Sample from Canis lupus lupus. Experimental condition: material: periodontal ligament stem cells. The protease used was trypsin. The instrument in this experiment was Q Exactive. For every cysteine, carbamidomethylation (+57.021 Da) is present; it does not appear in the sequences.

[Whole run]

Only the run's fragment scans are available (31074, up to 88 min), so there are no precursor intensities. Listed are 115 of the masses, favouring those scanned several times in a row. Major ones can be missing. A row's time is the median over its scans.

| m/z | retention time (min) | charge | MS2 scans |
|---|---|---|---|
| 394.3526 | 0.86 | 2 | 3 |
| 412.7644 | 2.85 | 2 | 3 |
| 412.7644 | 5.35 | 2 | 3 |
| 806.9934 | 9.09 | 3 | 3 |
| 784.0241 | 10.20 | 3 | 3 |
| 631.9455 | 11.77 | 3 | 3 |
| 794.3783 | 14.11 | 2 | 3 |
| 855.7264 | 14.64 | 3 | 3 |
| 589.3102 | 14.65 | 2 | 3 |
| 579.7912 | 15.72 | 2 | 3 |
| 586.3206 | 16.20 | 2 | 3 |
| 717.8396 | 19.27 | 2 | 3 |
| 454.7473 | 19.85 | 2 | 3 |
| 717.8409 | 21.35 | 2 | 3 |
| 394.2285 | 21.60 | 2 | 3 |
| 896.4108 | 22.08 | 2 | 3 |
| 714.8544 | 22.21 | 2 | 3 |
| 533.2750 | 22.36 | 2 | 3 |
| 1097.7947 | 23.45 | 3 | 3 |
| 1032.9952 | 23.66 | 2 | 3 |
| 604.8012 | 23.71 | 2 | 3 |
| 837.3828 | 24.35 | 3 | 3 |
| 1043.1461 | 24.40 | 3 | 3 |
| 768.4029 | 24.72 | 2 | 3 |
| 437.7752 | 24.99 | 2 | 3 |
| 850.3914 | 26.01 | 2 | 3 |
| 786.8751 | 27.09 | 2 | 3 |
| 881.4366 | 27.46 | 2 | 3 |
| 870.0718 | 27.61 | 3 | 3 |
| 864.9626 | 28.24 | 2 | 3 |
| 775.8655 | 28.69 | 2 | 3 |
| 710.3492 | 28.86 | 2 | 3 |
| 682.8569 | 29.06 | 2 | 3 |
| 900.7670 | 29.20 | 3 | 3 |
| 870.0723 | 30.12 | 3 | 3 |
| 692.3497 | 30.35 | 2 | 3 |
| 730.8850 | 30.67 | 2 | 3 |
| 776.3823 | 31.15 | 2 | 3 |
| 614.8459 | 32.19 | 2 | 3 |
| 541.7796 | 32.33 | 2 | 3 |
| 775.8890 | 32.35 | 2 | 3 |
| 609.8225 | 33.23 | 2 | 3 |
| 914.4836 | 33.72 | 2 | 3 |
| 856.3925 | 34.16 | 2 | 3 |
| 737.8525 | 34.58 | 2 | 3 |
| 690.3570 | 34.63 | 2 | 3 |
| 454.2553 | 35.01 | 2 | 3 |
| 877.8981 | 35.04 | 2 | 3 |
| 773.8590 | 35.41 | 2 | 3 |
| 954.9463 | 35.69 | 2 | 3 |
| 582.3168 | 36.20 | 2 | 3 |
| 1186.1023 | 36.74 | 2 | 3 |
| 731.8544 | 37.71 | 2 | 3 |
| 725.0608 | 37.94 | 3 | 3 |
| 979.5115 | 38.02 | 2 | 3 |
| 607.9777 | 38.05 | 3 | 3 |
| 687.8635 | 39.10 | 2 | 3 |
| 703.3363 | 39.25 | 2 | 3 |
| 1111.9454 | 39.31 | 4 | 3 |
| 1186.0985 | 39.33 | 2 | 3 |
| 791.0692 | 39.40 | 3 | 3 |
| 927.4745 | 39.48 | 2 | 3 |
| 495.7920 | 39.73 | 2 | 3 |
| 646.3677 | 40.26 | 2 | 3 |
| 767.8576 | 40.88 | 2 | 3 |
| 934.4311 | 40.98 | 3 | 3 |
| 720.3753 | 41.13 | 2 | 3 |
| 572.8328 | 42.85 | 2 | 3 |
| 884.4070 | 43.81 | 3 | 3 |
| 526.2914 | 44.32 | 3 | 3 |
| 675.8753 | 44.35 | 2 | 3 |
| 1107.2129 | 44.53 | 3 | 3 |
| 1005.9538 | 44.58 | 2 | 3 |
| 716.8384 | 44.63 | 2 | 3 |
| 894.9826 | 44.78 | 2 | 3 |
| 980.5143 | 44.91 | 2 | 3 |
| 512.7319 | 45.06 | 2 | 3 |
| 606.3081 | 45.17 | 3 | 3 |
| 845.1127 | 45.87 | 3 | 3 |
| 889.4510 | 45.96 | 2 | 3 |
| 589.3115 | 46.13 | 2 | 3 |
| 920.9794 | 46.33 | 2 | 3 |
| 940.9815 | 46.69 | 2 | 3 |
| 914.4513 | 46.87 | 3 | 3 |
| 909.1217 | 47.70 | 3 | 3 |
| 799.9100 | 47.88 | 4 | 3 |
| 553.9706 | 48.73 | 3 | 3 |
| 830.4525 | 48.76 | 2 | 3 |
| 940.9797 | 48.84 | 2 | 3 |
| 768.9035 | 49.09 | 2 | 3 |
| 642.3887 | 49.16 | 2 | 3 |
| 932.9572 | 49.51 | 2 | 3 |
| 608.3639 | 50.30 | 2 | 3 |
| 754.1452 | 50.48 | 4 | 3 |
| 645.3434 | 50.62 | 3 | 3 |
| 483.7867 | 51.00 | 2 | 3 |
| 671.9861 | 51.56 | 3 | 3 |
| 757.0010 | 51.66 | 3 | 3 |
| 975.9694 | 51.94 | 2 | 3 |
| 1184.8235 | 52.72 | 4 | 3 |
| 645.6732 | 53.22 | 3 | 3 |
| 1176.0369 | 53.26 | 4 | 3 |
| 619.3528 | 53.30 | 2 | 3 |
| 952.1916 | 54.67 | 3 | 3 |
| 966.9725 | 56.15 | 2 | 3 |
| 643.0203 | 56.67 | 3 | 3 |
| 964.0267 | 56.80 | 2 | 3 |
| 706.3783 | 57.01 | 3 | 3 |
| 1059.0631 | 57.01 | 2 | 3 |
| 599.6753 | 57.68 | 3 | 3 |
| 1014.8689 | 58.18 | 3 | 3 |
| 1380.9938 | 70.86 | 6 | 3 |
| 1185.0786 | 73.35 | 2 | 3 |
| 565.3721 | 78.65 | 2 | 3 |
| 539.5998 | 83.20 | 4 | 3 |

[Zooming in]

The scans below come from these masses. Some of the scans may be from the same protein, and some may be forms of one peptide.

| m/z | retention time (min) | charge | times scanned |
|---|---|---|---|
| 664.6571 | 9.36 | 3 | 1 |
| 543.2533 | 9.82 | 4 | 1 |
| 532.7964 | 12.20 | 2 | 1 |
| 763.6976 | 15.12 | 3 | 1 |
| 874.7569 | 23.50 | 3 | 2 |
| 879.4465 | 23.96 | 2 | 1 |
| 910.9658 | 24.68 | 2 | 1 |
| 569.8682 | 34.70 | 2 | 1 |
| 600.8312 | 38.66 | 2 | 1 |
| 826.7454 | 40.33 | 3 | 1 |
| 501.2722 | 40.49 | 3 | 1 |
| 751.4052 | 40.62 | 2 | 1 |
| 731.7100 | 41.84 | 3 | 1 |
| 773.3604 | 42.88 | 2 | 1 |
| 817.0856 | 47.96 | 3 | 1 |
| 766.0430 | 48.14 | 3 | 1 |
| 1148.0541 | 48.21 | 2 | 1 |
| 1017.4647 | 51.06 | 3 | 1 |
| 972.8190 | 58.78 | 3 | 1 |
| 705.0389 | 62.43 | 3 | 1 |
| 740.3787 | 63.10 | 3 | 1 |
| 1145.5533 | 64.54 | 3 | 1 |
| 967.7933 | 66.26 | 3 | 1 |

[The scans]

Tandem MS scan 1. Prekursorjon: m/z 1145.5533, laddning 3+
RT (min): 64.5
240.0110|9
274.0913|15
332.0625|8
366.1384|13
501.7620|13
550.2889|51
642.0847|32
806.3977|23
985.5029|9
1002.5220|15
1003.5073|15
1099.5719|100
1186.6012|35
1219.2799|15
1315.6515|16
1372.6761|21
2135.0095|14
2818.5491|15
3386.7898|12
Peak assignments: 806.3977 (y7), 1002.5220 (y9 +PV), 501.7620 (y9^2), 1099.5719 (y10 +P), 550.2889 (y10^2), 1186.6012 (y11 +S), 1315.6515 (y12 +E), 1372.6761 (y13 +G), 985.5029 (y9-NH3)
Top candidate: DLFSQTLYTVDVSAIYDEGESPPVTAQETTR via the M+2 peak (prob. 0.60)

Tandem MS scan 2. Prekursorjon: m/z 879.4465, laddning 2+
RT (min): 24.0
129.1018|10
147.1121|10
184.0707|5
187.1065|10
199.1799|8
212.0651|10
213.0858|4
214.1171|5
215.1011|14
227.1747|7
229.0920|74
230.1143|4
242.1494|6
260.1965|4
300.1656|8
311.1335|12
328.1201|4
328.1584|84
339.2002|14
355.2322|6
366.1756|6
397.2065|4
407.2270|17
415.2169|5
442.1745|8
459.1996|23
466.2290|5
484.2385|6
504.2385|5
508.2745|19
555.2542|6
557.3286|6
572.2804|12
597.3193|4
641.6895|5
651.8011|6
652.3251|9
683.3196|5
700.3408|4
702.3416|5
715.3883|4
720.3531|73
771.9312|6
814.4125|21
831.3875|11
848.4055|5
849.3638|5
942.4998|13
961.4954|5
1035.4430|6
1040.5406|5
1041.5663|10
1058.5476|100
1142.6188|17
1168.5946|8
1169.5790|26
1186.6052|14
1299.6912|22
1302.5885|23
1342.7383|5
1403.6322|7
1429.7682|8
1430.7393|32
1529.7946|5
Peak assignments: 147.1121 (y1 +K), 407.2270 (y3 +PY), 508.2745 (y4 +T), 720.3531 (y6 +PD), 848.4055 (y7 +Q), 961.4954 (y8 +L), 1058.5476 (y9 +P), 1186.6052 (y10 +Q), 1299.6912 (y11 +L), 1430.7393 (y12 +M), 1529.7946 (y13 +V), 229.0920 (b2 +NN), 328.1584 (b3 +V), 459.1996 (b4 +M), 572.2804 (b5 +L), 700.3408 (b6 +Q), 129.1018 (y1-H2O), 702.3416 (y6-H2O), 831.3875 (y7-NH3), 1040.5406 (y9-H2O), 1168.5946 (y10-H2O), 1169.5790 (y10-NH3), 212.0651 (b2-NH3), 311.1335 (b3-NH3), 442.1745 (b4-NH3), 555.2542 (b5-NH3), 683.3196 (b6-NH3), 300.1656 (a3), 213.0858 (internal PD), 214.1171 (internal NV), 242.1494 (internal LQ), 339.2002 (internal LQP), 652.3251 (internal PLQPDT)
Top candidate: NNVMLQPLQPDTPYK (prob. 0.99)

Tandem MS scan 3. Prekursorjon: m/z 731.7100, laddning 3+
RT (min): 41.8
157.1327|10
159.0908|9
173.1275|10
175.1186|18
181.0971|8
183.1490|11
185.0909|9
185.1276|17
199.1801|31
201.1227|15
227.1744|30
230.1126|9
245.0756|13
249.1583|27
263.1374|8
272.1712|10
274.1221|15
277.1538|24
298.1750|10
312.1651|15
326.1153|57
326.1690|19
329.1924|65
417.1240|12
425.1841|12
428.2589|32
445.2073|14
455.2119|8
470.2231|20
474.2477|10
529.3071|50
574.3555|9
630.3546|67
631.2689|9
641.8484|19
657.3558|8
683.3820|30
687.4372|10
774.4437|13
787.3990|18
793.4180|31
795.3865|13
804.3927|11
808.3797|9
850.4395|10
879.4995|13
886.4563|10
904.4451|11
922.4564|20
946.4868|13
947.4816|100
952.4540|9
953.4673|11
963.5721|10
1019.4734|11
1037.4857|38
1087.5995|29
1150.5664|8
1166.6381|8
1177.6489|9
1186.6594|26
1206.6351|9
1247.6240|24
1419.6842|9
Peak assignments: 175.1186 (y1 +R), 329.1924 (y3 +PG), 428.2589 (y4 +V), 529.3071 (y5 +T), 630.3546 (y6 +T), 793.4180 (y7 +Y), 922.4564 (y8 +E), 1037.4857 (y9 +D), 1150.5664 (y10 +I), 1247.6240 (y11 +P), 227.1744 (b2 +II), 774.4437 (b7), 946.4868 (b9 +GD), 312.1651 (y3-NH3), 904.4451 (y8-H2O), 1019.4734 (y9-H2O), 657.3558 (b6-H2O), 199.1801 (a2), 173.1275 (internal TV-CO), 185.0909 (internal SP), 201.1227 (internal TV), 245.0756 (internal DE), 249.1583 (internal IY-CO), 277.1538 (internal IY), 298.1750 (internal PTV), 326.1690 (internal DPI), 455.2119 (internal PIDE), 470.2231 (internal PTVGD)
Top candidate: IIYSPTVGDPIDEYTTVPGR (prob. 0.99)

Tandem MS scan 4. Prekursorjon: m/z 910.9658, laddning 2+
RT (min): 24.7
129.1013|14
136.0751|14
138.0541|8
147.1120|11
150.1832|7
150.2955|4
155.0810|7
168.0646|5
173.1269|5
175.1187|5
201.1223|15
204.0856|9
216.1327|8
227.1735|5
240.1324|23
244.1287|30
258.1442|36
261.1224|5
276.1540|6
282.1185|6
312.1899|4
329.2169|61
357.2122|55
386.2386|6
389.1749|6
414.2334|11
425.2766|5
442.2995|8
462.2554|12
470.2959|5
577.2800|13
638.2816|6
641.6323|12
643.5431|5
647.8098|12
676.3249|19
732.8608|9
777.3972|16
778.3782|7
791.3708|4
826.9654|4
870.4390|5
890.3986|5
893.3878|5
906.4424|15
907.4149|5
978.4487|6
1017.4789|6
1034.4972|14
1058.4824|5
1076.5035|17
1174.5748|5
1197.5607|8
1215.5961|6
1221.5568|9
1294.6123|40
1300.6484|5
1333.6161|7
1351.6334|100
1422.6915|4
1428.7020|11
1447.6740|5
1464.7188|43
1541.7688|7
Peak assignments: 147.1120 (y1 +K), 276.1540 (y2 +E), 462.2554 (y4 +SV), 577.2800 (y5 +D), 777.3972 (y7 +TV), 906.4424 (y8 +E), 1034.4972 (y9 +Q), 1197.5607 (y10 +Y), 1294.6123 (y11 +P), 647.8098 (y11^2), 1351.6334 (y12 +G), 676.3249 (y12^2), 1464.7188 (y13 +I), 732.8608 (y13^2), 201.1223 (b2 +IS), 258.1442 (b3 +G), 357.2122 (b4 +V), 470.2959 (b5 +I), 129.1013 (y1-H2O), 1017.4789 (y9-NH3), 1333.6161 (y12-H2O), 240.1324 (b3-H2O), 1428.7020 (b14-H2O), 173.1269 (a2), 329.2169 (a4), 442.2995 (a5), 155.0810 (internal GP), 244.1287 (internal SGV), 261.1224 (internal PY), 136.0751 (Y immonium)
Top candidate: ISGVIGPYQETVDSVEK (prob. 0.99)

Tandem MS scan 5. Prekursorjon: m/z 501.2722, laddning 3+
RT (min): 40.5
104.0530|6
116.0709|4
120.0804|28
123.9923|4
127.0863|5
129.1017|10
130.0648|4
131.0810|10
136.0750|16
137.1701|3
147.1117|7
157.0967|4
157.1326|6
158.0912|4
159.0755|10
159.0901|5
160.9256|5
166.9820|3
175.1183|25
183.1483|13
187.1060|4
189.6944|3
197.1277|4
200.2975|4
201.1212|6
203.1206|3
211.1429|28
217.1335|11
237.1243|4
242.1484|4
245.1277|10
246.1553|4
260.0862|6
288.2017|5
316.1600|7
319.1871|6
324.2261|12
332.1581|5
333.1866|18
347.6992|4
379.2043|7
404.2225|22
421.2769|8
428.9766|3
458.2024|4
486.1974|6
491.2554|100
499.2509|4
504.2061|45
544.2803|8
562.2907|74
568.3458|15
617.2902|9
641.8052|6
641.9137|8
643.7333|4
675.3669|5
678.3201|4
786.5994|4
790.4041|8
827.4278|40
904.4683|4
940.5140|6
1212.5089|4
Peak assignments: 175.1183 (y1 +R), 246.1553 (y2 +A), 333.1866 (y3 +S), 404.2225 (y4 +A), 491.2554 (y5 +S), 562.2907 (y6 +A), 675.3669 (y7 +L), 790.4041 (y8 +D), 211.1429 (b2 +PL), 324.2261 (b3 +L), 421.2769 (b4 +P), 568.3458 (b5 +F), 827.4278 (b8 +SGD), 940.5140 (b9 +L), 158.0912 (y1-NH3), 316.1600 (y3-NH3), 237.1243 (y5-H2O^2), 544.2803 (y6-H2O), 183.1483 (a2), 131.0810 (internal AS-CO), 159.0755 (internal AS), 217.1335 (internal PF-CO), 245.1277 (internal PF), 260.0862 (internal SGD), 332.1581 (internal PFS), 504.2061 (internal PFSGD), 617.2902 (internal PFSGDL), 120.0804 (F immonium)
Top candidate: PLLPFSGDLASASAR (prob. 0.99)

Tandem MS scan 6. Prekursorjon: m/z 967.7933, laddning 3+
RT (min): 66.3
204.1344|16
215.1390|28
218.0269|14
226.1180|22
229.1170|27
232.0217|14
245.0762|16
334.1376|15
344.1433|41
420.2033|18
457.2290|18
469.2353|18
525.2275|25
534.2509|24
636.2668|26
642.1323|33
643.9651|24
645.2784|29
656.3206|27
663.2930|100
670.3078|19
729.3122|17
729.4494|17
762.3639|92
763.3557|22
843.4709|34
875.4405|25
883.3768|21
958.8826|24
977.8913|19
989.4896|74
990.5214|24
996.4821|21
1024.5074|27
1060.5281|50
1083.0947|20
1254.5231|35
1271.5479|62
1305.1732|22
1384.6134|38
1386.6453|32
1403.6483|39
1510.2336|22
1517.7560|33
Peak assignments: 204.1344 (y2 +GK), 420.2033 (y4 +TD), 534.2509 (y5 +N), 663.2930 (y6 +E), 762.3639 (y7 +V), 875.4405 (y8 +L), 989.4896 (y9 +N), 1060.5281 (y10 +A), 1403.6483 (y13 +DDL), 656.3206 (b6), 1271.5479 (b11), 1384.6134 (b12 +I), 645.2784 (y6-H2O), 1386.6453 (y13-NH3), 525.2275 (b5-H2O), 883.3768 (b8-NH3), 1254.5231 (b11-NH3), 215.1390 (a2), 229.1170 (internal LD), 245.0762 (internal DE), 344.1433 (internal IDD), 457.2290 (internal IIDD)
Top candidate: EIGNELDEQNEIIDDLANLVENTDGK via the M+1 peak (prob. 0.90)

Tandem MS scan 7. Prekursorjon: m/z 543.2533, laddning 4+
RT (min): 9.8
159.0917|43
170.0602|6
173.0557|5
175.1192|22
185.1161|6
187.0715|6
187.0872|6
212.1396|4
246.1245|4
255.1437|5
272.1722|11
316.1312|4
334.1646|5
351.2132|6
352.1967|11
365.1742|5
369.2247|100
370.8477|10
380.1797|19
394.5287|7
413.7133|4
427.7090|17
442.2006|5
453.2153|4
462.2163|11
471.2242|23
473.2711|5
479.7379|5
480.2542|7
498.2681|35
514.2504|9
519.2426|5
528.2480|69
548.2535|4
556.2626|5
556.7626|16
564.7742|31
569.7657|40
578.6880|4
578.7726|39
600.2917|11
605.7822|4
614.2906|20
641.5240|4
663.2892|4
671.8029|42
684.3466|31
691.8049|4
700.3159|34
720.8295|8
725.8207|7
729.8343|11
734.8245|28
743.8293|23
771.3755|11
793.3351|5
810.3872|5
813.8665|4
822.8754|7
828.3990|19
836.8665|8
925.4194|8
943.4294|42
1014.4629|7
Peak assignments: 175.1192 (y1 +R), 272.1722 (y2 +P), 369.2247 (y3 +P), 185.1161 (y3^2), 498.2681 (y4 +E), 684.3466 (y5 +W), 771.3755 (y6 +S), 828.3990 (y7 +G), 943.4294 (y8 +D), 1014.4629 (y9 +A), 427.7090 (b7^2), 471.2242 (b8^2 +S), 528.2480 (b9^2 +N), 578.7726 (b10^2 +T), 614.2906 (b11^2 +A), 671.8029 (b12^2 +D), 700.3159 (b13^2 +G), 743.8293 (b14^2 +S), 836.8665 (b15^2 +W), 255.1437 (y2-NH3), 351.2132 (y3-H2O), 352.1967 (y3-NH3), 480.2542 (y4-H2O), 334.1646 (y5-NH3^2), 810.3872 (y7-H2O), 925.4194 (y8-H2O), 462.2163 (b8-H2O^2), 519.2426 (b9-H2O^2), 569.7657 (b10-H2O^2), 605.7822 (b11-NH3^2), 663.2892 (b12-NH3^2), 691.8049 (b13-NH3^2), 734.8245 (b14-H2O^2), 173.0557 (internal DG), 187.0715 (internal EG), 316.1312 (internal WE), 159.0917 (W immonium)
Top candidate: RRPEGEESNTADGSWEPPR (prob. 0.99)

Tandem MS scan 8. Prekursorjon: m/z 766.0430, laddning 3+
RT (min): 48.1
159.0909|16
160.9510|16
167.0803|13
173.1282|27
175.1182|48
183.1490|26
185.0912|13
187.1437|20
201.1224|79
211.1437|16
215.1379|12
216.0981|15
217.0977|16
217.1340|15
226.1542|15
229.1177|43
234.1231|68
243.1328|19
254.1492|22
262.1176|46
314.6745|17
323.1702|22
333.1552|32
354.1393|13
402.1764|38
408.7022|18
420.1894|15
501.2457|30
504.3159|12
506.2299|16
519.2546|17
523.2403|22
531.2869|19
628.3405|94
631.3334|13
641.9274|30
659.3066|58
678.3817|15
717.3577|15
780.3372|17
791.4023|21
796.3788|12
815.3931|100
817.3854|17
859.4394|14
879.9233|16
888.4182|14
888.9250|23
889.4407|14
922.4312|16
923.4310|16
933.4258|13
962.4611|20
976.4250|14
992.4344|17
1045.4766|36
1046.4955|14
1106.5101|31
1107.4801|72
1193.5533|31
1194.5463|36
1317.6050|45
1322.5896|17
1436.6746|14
Peak assignments: 815.3931 (y7), 962.4611 (y8 +F), 1106.5101 (y10 +GS), 1193.5533 (y11 +S), 1322.5896 (y12 +E), 888.4182 (y17^2), 262.1176 (b2 +NF), 333.1552 (b3 +A), 420.1894 (b4 +S), 519.2546 (b5 +V), 859.4394 (b9), 879.9233 (y17-NH3^2), 402.1764 (b4-H2O), 501.2457 (b5-H2O), 234.1231 (a2), 254.1492 (internal VPG), 888.9250 (y17^2 M+1), 1194.5463 (y11 M+1)
Top candidate: NFASVPGVSLESGSFPSYSAYK via the M+2 peak (prob. 0.90)

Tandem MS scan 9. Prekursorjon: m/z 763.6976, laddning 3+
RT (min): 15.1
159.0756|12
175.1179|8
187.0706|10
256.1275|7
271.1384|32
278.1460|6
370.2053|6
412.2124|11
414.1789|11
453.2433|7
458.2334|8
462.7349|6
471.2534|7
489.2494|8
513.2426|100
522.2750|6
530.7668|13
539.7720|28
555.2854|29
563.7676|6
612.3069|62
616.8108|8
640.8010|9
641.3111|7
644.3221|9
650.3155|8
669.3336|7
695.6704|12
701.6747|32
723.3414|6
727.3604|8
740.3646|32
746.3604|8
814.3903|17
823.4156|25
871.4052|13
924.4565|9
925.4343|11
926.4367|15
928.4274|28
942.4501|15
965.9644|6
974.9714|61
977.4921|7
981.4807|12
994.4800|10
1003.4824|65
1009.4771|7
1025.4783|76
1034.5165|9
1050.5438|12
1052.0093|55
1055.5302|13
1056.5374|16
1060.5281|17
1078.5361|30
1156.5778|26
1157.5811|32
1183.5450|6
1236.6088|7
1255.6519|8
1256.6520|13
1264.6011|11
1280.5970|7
Peak assignments: 175.1179 (y1 +R), 458.2334 (y4 +PGE), 555.2854 (y5 +P), 278.1460 (y5^2), 612.3069 (y6 +G), 740.3646 (y7 +Q), 871.4052 (y8 +M), 928.4274 (y9 +G), 1025.4783 (y10 +P), 513.2426 (y10^2), 563.7676 (y11^2 +T), 1183.5450 (y12 +G), 1280.5970 (y13 +P), 640.8010 (y13^2), 926.4367 (y19^2), 974.9714 (y20^2 +P), 1003.4824 (y21^2 +G), 1052.0093 (y22^2 +P), 701.6747 (y22^3), 187.0706 (b2 +GE), 1009.4771 (b11), 1264.6011 (b14 +PGT), 723.3414 (y7-NH3), 965.9644 (y20-H2O^2), 994.4800 (y21-H2O^2), 159.0756 (a2), 256.1275 (a3), 981.4807 (a11), 1236.6088 (a14), 414.1789 (internal PGMQ), 522.2750 (internal PGPGGR)
Top candidate: GEPGPGGRPGFPGTPGMQGPPGER (prob. 0.99)
Likely co-fragmented peptide: AAQVTIQSSGTFSTK [z=2] - 271.1384 (b3), 370.2053 (b4), 471.2534 (b5), 727.3604 (y7), 814.3903 (y8), 942.4501 (y9), 1055.5302 (y10), 1156.5778 (y11), 1255.6519 (y12)

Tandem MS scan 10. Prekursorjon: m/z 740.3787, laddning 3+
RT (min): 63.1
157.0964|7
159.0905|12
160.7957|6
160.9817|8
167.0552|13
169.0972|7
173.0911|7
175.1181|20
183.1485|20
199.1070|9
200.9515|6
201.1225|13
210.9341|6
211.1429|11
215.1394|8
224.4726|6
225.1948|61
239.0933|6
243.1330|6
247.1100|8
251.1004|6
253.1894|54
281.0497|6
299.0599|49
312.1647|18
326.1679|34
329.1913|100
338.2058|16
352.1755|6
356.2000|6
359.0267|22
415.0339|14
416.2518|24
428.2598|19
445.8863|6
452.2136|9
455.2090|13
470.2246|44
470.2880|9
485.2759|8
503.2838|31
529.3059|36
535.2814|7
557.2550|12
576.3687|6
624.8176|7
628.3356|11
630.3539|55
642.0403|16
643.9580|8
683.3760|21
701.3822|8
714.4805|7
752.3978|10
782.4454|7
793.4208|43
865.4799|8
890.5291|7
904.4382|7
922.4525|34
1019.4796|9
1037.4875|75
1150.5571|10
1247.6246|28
Against scan 3, the neutral mass is about 26.01 Da heavier. Shared peaks include that scan's y4, y5, y6, y7, y8, y9, y10 and y11.
Peak assignments: 175.1181 (y1 +R), 329.1913 (y3 +PG), 428.2598 (y4 +V), 529.3059 (y5 +T), 630.3539 (y6 +T), 793.4208 (y7 +Y), 922.4525 (y8 +E), 1037.4875 (y9 +D), 1150.5571 (y10 +I), 1247.6246 (y11 +P), 253.1894 (b2 +[Delta:H(2)C(2)]-II), 416.2518 (b3 +Y), 503.2838 (b4 +S), 701.3822 (b6 +PT), 312.1647 (y3-NH3), 1019.4796 (y9-H2O), 485.2759 (b4-H2O), 683.3760 (b6-H2O), 782.4454 (b7-H2O), 225.1948 (a2), 157.0964 (internal VG), 183.1485 (internal PI-CO), 199.1070 (internal PT), 201.1225 (internal TV), 211.1429 (internal PI), 251.1004 (internal YS), 326.1679 (internal DPI), 455.2090 (internal PIDE), 470.2246 (internal PTVGD)
Top candidate: [Delta:H(2)C(2)]-IIYSPTVGDPIDEYTTVPGR (prob. 0.85)

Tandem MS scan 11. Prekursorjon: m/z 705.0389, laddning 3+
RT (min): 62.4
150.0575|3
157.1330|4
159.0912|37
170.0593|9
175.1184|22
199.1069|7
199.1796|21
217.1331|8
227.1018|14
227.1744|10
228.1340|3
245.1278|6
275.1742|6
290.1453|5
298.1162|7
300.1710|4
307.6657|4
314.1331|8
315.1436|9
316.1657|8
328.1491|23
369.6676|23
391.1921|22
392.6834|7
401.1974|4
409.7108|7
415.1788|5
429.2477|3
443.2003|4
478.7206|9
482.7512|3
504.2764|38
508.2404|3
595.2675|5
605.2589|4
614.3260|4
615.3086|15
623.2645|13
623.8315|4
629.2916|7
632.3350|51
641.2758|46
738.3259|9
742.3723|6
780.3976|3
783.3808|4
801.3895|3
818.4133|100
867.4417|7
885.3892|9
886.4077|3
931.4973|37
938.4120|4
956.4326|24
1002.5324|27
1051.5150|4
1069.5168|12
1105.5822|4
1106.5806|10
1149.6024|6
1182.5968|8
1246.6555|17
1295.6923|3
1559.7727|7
Peak assignments: 175.1184 (y1 +R), 290.1453 (y2 +D), 391.1921 (y3 +T), 504.2764 (y4 +I), 632.3350 (y5 +Q), 818.4133 (y6 +W), 409.7108 (y6^2), 931.4973 (y7 +I), 1002.5324 (y8 +A), 1149.6024 (y9 +F), 1246.6555 (y10 +P), 623.8315 (y10^2), 1559.7727 (y13 +PTD), 780.3976 (y13^2), 227.1744 (b2 +LL), 867.4417 (b8), 1182.5968 (b11 +PFA), 1295.6923 (b12 +I), 614.3260 (y5-H2O), 615.3086 (y5-NH3), 307.6657 (y5-H2O^2), 801.3895 (y6-NH3), 401.1974 (y6-NH3^2), 199.1796 (a2), 199.1069 (internal TP), 217.1331 (internal PF-CO), 227.1018 (internal PE), 245.1278 (internal PF), 300.1710 (internal IW), 314.1331 (internal PTD), 315.1436 (internal WQ), 316.1657 (internal PFA), 328.1491 (internal PET), 415.1788 (internal TPTD), 429.2477 (internal PFAI), 629.2916 (internal PTDPFA), 641.2758 (internal PETPTD), 159.0912 (W immonium)
Top candidate: LLPETPTDPFAIWQITDR (prob. 0.99)

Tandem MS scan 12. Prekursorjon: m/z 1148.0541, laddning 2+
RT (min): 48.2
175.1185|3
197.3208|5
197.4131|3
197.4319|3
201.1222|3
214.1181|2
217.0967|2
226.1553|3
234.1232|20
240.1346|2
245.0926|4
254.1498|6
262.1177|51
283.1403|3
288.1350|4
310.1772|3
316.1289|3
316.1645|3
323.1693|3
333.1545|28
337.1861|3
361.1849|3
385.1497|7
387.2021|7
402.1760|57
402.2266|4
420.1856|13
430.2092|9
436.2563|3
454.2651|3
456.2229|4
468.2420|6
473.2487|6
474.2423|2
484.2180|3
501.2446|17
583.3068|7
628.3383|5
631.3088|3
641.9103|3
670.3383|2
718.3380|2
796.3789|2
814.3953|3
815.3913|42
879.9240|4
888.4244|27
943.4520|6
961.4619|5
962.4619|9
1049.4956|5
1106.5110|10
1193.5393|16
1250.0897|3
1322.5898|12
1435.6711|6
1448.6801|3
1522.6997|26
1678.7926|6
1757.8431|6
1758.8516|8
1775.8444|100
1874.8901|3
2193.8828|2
Peak assignments: 310.1772 (y2 +YK), 468.2420 (y4 +SA), 631.3088 (y5 +Y), 718.3380 (y6 +S), 815.3913 (y7 +P), 962.4619 (y8 +F), 1049.4956 (y9 +S), 1106.5110 (y10 +G), 1193.5393 (y11 +S), 1322.5898 (y12 +E), 1435.6711 (y13 +L), 1522.6997 (y14 +S), 1678.7926 (y16 +GV), 1775.8444 (y17 +P), 888.4244 (y17^2), 262.1177 (b2 +NF), 333.1545 (b3 +A), 420.1856 (b4 +S), 1757.8431 (y17-H2O), 245.0926 (b2-NH3), 316.1289 (b3-NH3), 402.1760 (b4-H2O), 501.2446 (b5-H2O), 234.1232 (a2), 201.1222 (internal SL), 254.1498 (internal VPG), 454.2651 (internal PGVSL), 583.3068 (internal PGVSLE), 1758.8516 (y17-H2O M+1)
Top candidate: NFASVPGVSLESGSFPSYSAYK via the M+1 peak (prob. 0.99)

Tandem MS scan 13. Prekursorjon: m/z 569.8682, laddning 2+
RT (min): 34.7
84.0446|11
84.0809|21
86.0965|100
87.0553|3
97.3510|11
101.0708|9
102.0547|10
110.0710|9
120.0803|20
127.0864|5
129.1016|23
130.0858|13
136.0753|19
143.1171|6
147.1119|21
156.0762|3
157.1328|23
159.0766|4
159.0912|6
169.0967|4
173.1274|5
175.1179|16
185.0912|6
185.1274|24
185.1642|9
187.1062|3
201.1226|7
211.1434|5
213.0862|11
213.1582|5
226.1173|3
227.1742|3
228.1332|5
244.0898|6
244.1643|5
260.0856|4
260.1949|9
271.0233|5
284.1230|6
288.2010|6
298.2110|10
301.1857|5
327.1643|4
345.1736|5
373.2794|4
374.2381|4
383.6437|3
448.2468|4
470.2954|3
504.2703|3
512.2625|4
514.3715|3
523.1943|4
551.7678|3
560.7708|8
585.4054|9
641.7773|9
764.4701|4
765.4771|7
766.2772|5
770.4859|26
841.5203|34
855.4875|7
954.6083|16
Peak assignments: 175.1179 (y1 +R), 288.2010 (y2 +L), 514.3715 (y4 +LL), 585.4054 (y5 +A), 770.4859 (y7 +GQ), 841.5203 (y8 +A), 954.6083 (y9 +L), 185.1274 (b2 +AL), 298.2110 (b3 +L), 157.1328 (a2), 227.1742 (internal LL), 84.0446 (Q-NH3 immonium), 86.0965 (L/I immonium), 101.0708 (Q immonium)
Top candidate: ALLAGQALLLR (prob. 0.99)

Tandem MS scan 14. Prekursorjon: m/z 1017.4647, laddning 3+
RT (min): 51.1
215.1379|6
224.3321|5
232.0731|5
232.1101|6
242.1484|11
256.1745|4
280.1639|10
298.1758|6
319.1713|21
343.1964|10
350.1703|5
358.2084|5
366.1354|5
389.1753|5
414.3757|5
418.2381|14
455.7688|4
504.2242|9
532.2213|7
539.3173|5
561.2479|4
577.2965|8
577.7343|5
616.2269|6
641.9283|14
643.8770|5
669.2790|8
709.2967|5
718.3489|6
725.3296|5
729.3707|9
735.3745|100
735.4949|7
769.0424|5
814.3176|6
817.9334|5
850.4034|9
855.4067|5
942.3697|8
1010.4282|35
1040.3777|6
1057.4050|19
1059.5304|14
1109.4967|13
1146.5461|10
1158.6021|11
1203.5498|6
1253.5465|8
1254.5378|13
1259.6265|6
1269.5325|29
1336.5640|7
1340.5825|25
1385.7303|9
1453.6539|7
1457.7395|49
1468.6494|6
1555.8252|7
Peak assignments: 319.1713 (y3 +GSR), 418.2381 (y4 +V), 735.3745 (y7 +PGY), 850.4034 (y8 +D), 1010.4282 (y9 +C), 1109.4967 (y10 +V), 1269.5325 (y11 +C), 1340.5825 (y12 +A), 1453.6539 (y13 +L), 814.3176 (b7), 942.3697 (b8 +Q), 1057.4050 (b9 +D), 1253.5465 (b11 +PV), 718.3489 (y7-NH3), 1040.3777 (b9-NH3), 1336.5640 (b12-H2O), 215.1379 (internal TL), 232.0731 (internal AC), 242.1484 (internal LQ), 280.1639 (internal PVT-H2O), 298.1758 (internal PVT), 343.1964 (internal TLQ), 539.3173 (internal PVTLQ)
Top candidate: QFAGSCYQDPVTLQLACVCDPGYVGSR via the M+2 peak (prob. 0.99)

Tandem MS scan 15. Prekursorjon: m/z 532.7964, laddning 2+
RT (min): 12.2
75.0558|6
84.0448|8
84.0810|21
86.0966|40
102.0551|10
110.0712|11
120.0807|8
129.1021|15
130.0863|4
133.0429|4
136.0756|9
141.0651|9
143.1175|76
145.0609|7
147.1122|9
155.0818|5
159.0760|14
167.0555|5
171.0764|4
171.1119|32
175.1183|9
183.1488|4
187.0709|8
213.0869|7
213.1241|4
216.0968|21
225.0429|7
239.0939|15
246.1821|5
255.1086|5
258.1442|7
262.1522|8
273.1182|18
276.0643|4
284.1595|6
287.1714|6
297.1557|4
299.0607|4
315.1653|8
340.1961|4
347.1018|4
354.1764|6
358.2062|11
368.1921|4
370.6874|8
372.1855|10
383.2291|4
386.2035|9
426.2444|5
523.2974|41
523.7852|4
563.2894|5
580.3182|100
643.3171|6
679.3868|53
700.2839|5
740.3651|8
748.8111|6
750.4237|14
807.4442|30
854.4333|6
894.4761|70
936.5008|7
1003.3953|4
Peak assignments: 175.1183 (y1 +R), 426.2444 (y4 +PGP), 523.2974 (y5 +P), 580.3182 (y6 +G), 679.3868 (y7 +V), 340.1961 (y7^2), 750.4237 (y8 +A), 807.4442 (y9 +G), 894.4761 (y10 +S), 171.1119 (b2 +GI), 258.1442 (b3 +S), 315.1653 (b4 +G), 386.2035 (b5 +A), 563.2894 (y6-NH3), 297.1557 (b4-H2O), 368.1921 (b5-H2O), 143.1175 (a2), 287.1714 (a4), 358.2062 (a5), 523.7852 (prec-H2O^2), 145.0609 (internal SG), 155.0818 (internal GP), 216.0968 (internal SGA), 86.0966 (L/I immonium)
Top candidate: GISGAVGPPGPR (prob. 0.99)

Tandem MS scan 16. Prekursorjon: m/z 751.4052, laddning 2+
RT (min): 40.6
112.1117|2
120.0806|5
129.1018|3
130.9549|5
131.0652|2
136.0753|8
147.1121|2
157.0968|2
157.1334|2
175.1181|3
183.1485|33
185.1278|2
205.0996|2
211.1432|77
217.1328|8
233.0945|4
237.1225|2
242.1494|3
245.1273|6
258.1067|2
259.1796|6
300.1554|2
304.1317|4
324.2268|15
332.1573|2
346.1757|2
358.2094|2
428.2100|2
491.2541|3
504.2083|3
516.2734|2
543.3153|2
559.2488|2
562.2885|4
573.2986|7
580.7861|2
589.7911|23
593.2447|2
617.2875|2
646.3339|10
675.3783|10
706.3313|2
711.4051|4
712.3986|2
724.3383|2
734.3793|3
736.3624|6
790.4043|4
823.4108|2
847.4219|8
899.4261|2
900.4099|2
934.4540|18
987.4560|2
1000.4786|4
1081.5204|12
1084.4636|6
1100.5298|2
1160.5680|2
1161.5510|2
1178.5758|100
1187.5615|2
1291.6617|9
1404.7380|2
The same neutral mass as scan 5, in a different charge state and at about the same time. Shared peaks include that scan's b2, b3, y1, y5, y6, y7 and y8.
Peak assignments: 175.1181 (y1 +R), 491.2541 (y5), 562.2885 (y6 +A), 675.3783 (y7 +L), 790.4043 (y8 +D), 847.4219 (y9 +G), 934.4540 (y10 +S), 1081.5204 (y11 +F), 1178.5758 (y12 +P), 589.7911 (y12^2), 1291.6617 (y13 +L), 646.3339 (y13^2), 1404.7380 (y14 +L), 211.1432 (b2 +PL), 324.2268 (b3 +L), 712.3986 (b7), 1160.5680 (y12-H2O), 1161.5510 (y12-NH3), 580.7861 (y12-H2O^2), 183.1485 (a2), 157.1334 (internal LA-CO), 185.1278 (internal LA), 217.1328 (internal PF-CO), 245.1273 (internal PF), 300.1554 (internal DLA), 332.1573 (internal PFS), 358.2094 (internal LPF), 504.2083 (internal PFSGD), 617.2875 (internal PFSGDL), 120.0806 (F immonium)
Top candidate: PLLPFSGDLASASAR (prob. 0.99)

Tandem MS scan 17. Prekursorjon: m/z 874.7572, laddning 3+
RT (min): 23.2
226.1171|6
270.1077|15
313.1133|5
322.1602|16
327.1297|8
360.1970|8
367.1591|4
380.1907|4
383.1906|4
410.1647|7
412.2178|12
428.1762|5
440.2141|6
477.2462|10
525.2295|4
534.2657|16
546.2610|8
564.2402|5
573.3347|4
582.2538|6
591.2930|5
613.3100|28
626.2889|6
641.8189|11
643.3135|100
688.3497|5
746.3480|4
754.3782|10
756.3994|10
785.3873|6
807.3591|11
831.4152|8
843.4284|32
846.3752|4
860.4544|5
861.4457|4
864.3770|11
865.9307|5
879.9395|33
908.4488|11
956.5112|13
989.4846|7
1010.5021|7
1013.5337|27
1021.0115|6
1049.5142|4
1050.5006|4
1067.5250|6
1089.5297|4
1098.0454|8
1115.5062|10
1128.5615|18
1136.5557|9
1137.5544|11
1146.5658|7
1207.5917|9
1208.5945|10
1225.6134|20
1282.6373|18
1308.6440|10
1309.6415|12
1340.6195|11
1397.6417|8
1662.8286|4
Peak assignments: 360.1970 (y3 +QGR), 546.2610 (y5 +GE), 643.3135 (y6 +P), 322.1602 (y6^2), 756.3994 (y7 +I), 843.4284 (y8 +S), 956.5112 (y9 +L), 1013.5337 (y10 +G), 1128.5615 (y11 +N[Deamidated]), 1225.6134 (y12 +P), 613.3100 (y12^2), 1282.6373 (y13 +G), 641.8189 (y13^2), 754.3782 (y15^2 +PQ), 831.4152 (y17^2 +PG), 879.9395 (y18^2 +P), 908.4488 (y19^2 +G), 1021.0115 (y21^2 +PQ), 1049.5142 (y22^2 +G), 1098.0454 (y23^2 +P), 1146.5658 (y24^2 +P), 428.1762 (b5), 525.2295 (b6 +P), 582.2538 (b7 +G), 807.3591 (b9 +PQ), 864.3770 (b10 +G), 1115.5062 (b13 +PPG), 1340.6195 (b15 +PQ), 1397.6417 (b16 +G), 626.2889 (y6-NH3), 1207.5917 (y12-H2O), 1208.5945 (y12-NH3), 1089.5297 (y23-NH3^2), 1137.5544 (y24-H2O^2), 313.1133 (b4-H2O), 410.1647 (b5-H2O), 564.2402 (b7-H2O), 846.3752 (b10-H2O), 226.1171 (internal PQ), 270.1077 (internal GPN[Deamidated]), 327.1297 (internal GPN[Deamidated]G), 380.1907 (internal PGPQ), 383.1906 (internal PN[Deamidated]GL), 477.2462 (internal PPGPQ), 534.2657 (internal PPGPQG)
Top candidate: GDTGPPGPQGPPGPQGPN[Deamidated]GLSIPGEQGR (prob. 0.99)

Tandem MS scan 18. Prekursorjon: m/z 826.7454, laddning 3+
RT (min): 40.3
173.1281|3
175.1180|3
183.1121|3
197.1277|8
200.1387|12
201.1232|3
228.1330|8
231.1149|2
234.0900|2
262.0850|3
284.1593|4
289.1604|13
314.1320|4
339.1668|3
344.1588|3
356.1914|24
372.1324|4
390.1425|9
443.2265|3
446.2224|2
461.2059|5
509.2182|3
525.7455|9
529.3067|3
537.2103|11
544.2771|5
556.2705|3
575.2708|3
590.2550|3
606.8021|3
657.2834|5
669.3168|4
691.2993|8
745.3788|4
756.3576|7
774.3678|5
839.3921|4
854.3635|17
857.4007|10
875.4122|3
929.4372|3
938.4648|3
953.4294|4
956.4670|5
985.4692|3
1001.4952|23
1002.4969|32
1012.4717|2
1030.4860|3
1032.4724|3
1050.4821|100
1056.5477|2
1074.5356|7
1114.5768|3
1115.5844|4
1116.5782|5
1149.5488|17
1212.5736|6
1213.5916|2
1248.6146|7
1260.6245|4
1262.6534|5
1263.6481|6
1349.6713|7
Peak assignments: 175.1180 (y1 +R), 289.1604 (y3 +GG), 461.2059 (y5 +GD), 590.2550 (y6 +E), 691.2993 (y7 +T), 854.3635 (y8 +Y), 953.4294 (y9 +V), 1050.4821 (y10 +P), 525.7455 (y10^2), 1149.5488 (y11 +V), 575.2708 (y11^2), 1248.6146 (y12 +V), 1349.6713 (y13 +T), 228.1330 (b2 +NL), 356.1914 (b3 +Q), 669.3168 (b6 +PDT), 929.4372 (b8 +PY), 1030.4860 (b9 +T), 1032.4724 (y10-H2O), 339.1668 (b3-NH3), 1012.4717 (b9-H2O), 1212.5736 (b11-H2O), 200.1387 (a2), 173.1281 (internal TV-CO), 183.1121 (internal TV-H2O), 197.1277 (internal VP), 201.1232 (internal TV), 314.1320 (internal PDT)
Top candidate: NLQPDTPYTVTVVPVYTEGDGGR (prob. 0.99)

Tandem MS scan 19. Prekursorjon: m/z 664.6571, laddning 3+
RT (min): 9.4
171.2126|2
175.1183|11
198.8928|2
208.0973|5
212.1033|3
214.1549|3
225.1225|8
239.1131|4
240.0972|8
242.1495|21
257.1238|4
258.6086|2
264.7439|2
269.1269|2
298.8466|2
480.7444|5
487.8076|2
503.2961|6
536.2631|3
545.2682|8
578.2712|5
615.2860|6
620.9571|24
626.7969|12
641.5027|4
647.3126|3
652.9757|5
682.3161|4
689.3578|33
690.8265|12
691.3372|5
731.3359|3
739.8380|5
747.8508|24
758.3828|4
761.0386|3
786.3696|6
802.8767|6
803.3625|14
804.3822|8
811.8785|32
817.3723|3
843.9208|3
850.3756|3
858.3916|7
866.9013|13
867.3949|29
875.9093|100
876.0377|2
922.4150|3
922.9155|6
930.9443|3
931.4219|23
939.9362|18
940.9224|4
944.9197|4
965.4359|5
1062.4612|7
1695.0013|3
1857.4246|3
Peak assignments: 175.1183 (y1 +R), 503.2961 (y4 +NTI), 689.3578 (y6 +GE), 804.3822 (y7 +N[Deamidated]), 480.7444 (y8^2 +R), 545.2682 (y9^2 +E), 626.7969 (y10^2 +Y), 690.8265 (y11^2 +Q), 747.8508 (y12^2 +N), 811.8785 (y13^2 +Q), 875.9093 (y14^2 +Q), 939.9362 (y15^2 +Q), 242.1495 (b2 +IQ), 786.3696 (y7-H2O), 536.2631 (y9-H2O^2), 682.3161 (y11-NH3^2), 802.8767 (y13-H2O^2), 803.3625 (y13-NH3^2), 866.9013 (y14-H2O^2), 867.3949 (y14-NH3^2), 931.4219 (y15-NH3^2), 225.1225 (b2-NH3), 214.1549 (a2), 257.1238 (internal QQ)
Top candidate: IQQQNQYERN[Deamidated]GENTIR (prob. 0.99)

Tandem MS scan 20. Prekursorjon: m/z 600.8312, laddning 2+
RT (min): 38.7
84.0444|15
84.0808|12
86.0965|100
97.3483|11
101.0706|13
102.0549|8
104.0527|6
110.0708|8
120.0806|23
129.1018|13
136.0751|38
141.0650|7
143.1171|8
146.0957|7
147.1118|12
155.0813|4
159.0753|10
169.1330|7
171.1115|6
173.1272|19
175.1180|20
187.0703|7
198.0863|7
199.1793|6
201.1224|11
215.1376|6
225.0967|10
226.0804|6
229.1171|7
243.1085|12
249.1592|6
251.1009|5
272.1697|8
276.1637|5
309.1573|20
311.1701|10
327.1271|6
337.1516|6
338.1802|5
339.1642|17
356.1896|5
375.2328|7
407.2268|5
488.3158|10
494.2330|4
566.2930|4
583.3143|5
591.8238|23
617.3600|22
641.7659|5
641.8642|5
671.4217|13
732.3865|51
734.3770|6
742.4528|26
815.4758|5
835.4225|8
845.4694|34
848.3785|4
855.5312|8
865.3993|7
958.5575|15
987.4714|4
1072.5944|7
Peak assignments: 175.1180 (y1 +R), 276.1637 (y2 +T), 375.2328 (y3 +V), 488.3158 (y4 +L), 617.3600 (y5 +E), 732.3865 (y6 +D), 845.4694 (y7 +L), 958.5575 (y8 +L), 1072.5944 (y9 +N), 243.1085 (b2 +QN), 356.1896 (b3 +L), 225.0967 (b2-H2O), 226.0804 (b2-NH3), 338.1802 (b3-H2O), 339.1642 (b3-NH3), 566.2930 (b5-H2O), 101.0706 (a1), 591.8238 (prec-H2O^2), 173.1272 (internal VT-CO), 201.1224 (internal VT), 229.1171 (internal LD), 84.0444 (E-H2O immonium), 86.0965 (L/I immonium), 102.0549 (E immonium)
Top candidate: QNLLDELVTR (prob. 0.99)

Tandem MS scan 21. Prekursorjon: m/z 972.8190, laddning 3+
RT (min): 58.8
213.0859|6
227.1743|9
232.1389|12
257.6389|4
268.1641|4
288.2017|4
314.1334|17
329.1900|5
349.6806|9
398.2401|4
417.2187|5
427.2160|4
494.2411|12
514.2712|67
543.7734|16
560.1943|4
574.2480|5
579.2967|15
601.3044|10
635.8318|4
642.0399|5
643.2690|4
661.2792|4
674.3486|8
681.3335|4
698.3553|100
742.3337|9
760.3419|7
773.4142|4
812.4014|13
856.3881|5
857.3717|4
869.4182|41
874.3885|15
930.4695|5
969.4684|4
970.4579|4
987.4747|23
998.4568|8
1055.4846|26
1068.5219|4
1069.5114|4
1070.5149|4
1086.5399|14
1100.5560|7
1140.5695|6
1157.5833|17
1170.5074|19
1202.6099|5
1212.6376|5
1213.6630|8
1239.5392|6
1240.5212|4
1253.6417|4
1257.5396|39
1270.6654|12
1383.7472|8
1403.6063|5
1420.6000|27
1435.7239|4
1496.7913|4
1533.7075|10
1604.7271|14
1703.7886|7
Peak assignments: 232.1389 (y2 +GR), 417.2187 (y4 +GQ), 514.2712 (y5 +P), 257.6389 (y5^2), 601.3044 (y6 +S), 698.3553 (y7 +P), 349.6806 (y7^2), 812.4014 (y8 +N), 869.4182 (y9 +G), 998.4568 (y10 +E), 1055.4846 (y11 +G), 1170.5074 (y12 +D), 1257.5396 (y13 +S), 1420.6000 (y14 +Y), 1604.7271 (y16 +AL), 1703.7886 (y17 +V), 227.1743 (b2 +LI), 1100.5560 (b10), 1383.7472 (b13 +IVA), 681.3335 (y7-NH3), 1239.5392 (y13-H2O), 1240.5212 (y13-NH3), 213.0859 (internal PD), 314.1334 (internal PDT), 398.2401 (internal NIVA), 427.2160 (internal IPDT), 574.2480 (internal PDTPY), 661.2792 (internal PDTPYS), 674.3486 (internal PYSVNI)
Top candidate: LIPDTPYSVNIVALYSDGEGNPSPGQGR (prob. 0.99)

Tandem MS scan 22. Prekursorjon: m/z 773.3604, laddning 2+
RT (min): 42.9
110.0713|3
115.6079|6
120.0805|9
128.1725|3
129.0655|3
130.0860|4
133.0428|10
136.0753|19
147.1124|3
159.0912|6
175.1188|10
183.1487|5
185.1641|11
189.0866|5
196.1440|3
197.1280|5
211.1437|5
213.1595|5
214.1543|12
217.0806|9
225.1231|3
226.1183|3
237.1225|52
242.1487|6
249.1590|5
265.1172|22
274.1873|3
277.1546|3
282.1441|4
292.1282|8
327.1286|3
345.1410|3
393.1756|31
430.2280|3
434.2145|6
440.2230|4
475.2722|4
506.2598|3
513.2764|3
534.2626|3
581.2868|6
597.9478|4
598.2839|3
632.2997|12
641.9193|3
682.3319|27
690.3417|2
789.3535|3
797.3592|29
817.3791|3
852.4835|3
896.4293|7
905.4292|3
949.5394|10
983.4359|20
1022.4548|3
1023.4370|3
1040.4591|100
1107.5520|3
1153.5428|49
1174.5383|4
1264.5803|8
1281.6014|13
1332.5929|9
Peak assignments: 175.1188 (y1 +R), 274.1873 (y2 +V), 434.2145 (y3 +C), 581.2868 (y4 +F), 682.3319 (y5 +T), 797.3592 (y6 +D), 983.4359 (y7 +W), 1040.4591 (y8 +G), 1153.5428 (y9 +I), 1281.6014 (y10 +Q), 265.1172 (b2 +TY), 393.1756 (b3 +Q), 506.2598 (b4 +I), 1022.4548 (y8-H2O), 1023.4370 (y8-NH3), 1264.5803 (y10-NH3), 632.2997 (y10-H2O^2), 237.1225 (a2), 189.0866 (internal DT-CO), 214.1543 (internal QI-CO), 217.0806 (internal DT), 242.1487 (internal QI), 292.1282 (internal YQ), 120.0805 (F immonium), 133.0428 (C(cam) immonium), 136.0753 (Y immonium), 159.0912 (W immonium)
Top candidate: TYQIGWDTFCVR (prob. 0.99)

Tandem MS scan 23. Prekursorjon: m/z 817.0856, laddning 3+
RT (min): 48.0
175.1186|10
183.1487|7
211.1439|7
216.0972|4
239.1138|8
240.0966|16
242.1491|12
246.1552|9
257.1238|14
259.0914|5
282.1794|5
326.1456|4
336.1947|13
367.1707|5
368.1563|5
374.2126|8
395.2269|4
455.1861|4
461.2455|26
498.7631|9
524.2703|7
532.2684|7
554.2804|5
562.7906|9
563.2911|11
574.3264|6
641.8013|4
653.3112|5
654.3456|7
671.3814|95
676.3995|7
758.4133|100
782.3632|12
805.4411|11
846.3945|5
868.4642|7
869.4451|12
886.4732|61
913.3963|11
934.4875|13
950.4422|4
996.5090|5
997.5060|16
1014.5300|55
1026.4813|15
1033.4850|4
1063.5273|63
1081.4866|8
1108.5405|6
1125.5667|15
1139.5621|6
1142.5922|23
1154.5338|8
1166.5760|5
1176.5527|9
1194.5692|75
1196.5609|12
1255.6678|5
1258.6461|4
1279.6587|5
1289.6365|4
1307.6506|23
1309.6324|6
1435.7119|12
Peak assignments: 175.1186 (y1 +R), 246.1552 (y2 +A), 374.2126 (y3 +Q), 461.2455 (y4 +S), 574.3264 (y5 +L), 671.3814 (y6 +P), 336.1947 (y6^2), 758.4133 (y7 +S), 886.4732 (y8 +Q), 1014.5300 (y9 +Q), 1142.5922 (y10 +Q), 1255.6678 (y11 +L), 211.1439 (b2 +LP), 282.1794 (b3 +A), 676.3995 (b7), 805.4411 (b8 +E), 934.4875 (b9 +E), 1063.5273 (b10 +E), 1194.5692 (b11 +M), 1307.6506 (b12 +L), 1435.7119 (b13 +Q), 868.4642 (y8-H2O), 869.4451 (y8-NH3), 996.5090 (y9-H2O), 997.5060 (y9-NH3), 498.7631 (y9-H2O^2), 1125.5667 (y10-NH3), 562.7906 (y10-H2O^2), 563.2911 (y10-NH3^2), 1176.5527 (b11-H2O), 1289.6365 (b12-H2O), 183.1487 (a2), 1166.5760 (a11), 1279.6587 (a12), 216.0972 (internal QS), 242.1491 (internal LQ), 257.1238 (internal QQ), 259.0914 (internal EE), 395.2269 (internal PPSL), 524.2703 (internal PPSLE), 653.3112 (internal PPSLEE)
Top candidate: LPAPPSLEEEMLQQQSPLSQAR (prob. 0.99)

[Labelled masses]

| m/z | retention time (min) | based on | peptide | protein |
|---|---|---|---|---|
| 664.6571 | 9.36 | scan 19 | IQQQNQYERN[Deamidated]GENTIR | STX8 |
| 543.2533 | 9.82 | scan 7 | RRPEGEESNTADGSWEPPR | TNFR-Cys domain-containing protein (A0A8C0T7U7) |
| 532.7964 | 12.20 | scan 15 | GISGAVGPPGPR | COL12A1 |
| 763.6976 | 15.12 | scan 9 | GEPGPGGRPGFPGTPGMQGPPGER | COL12A1 |
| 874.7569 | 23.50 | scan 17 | GDTGPPGPQGPPGPQGPN[Deamidated]GLSIPGEQGR | COL12A1 |
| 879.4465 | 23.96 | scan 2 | NNVMLQPLQPDTPYK | COL12A1 |
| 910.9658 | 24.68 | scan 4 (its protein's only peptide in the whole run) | ISGVIGPYQETVDSVEK | LAMB1 (rests on one peptide) |
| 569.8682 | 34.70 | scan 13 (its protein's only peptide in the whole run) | ALLAGQALLLR | HGH1 (rests on one peptide) |
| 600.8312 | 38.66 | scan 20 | QNLLDELVTR | STX8 |
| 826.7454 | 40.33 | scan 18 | NLQPDTPYTVTVVPVYTEGDGGR | COL12A1 |
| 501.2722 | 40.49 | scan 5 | PLLPFSGDLASASAR | TNFR-Cys domain-containing protein (A0A8C0T7U7) |
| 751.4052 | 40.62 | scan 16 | PLLPFSGDLASASAR | TNFR-Cys domain-containing protein (A0A8C0T7U7) |
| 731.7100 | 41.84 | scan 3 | IIYSPTVGDPIDEYTTVPGR | COL12A1 |
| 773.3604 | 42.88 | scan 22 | TYQIGWDTFCVR | COL12A1 |
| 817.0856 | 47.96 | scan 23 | LPAPPSLEEEMLQQQSPLSQAR | TNFR-Cys domain-containing protein (A0A8C0T7U7) |
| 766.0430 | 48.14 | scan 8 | NFASVPGVSLESGSFPSYSAYK via the M+2 peak | COL12A1 |
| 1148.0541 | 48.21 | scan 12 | NFASVPGVSLESGSFPSYSAYK via the M+1 peak | COL12A1 |
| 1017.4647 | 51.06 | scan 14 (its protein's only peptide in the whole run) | QFAGSCYQDPVTLQLACVCDPGYVGSR via the M+2 peak | LAMB1 (rests on one peptide) |
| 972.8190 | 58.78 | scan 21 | LIPDTPYSVNIVALYSDGEGNPSPGQGR | COL12A1 |
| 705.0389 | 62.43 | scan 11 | LLPETPTDPFAIWQITDR | COL12A1 |
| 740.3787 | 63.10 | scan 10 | [Delta:H(2)C(2)]-IIYSPTVGDPIDEYTTVPGR | COL12A1 |
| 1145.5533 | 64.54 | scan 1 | DLFSQTLYTVDVSAIYDEGESPPVTAQETTR via the M+2 peak (uncertain) | COL12A1, if the peptide is right |
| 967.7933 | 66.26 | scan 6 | EIGNELDEQNEIIDDLANLVENTDGK via the M+1 peak | STX8 |

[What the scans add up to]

- Scans 2, 3, 8, 9, 10, 11, 12, 15, 17, 18, 21 and 22: 10 peptides of Collagen alpha-1(XII) chain (COL12A1, A0A8P0NS68). These scans cover residues 1902-1924, 1994-2021, 2057-2076, 2078-2092, 2212-2223, 2533-2554, 2585-2602, 2768-2807 and 2957-2980 of its 3063 residues. Scan 1 may belong here too.
- Scans 4 and 14: 2 peptides of Laminin subunit beta-1 (LAMB1, A0A8C0PGS7). These scans cover residues 1069-1095 and 1350-1366 of its 1927 residues.
- Scans 5, 7, 16 and 23: 3 peptides of TNFR-Cys domain-containing protein (A0A8C0T7U7). These scans cover residues 261-279 and 290-326 of its 431 residues.
- Scans 6, 19 and 20: 3 peptides of Syntaxin-8 (STX8, A0A8C0R9U6). These scans cover residues 24-39, 80-89 and 171-196 of its 236 residues.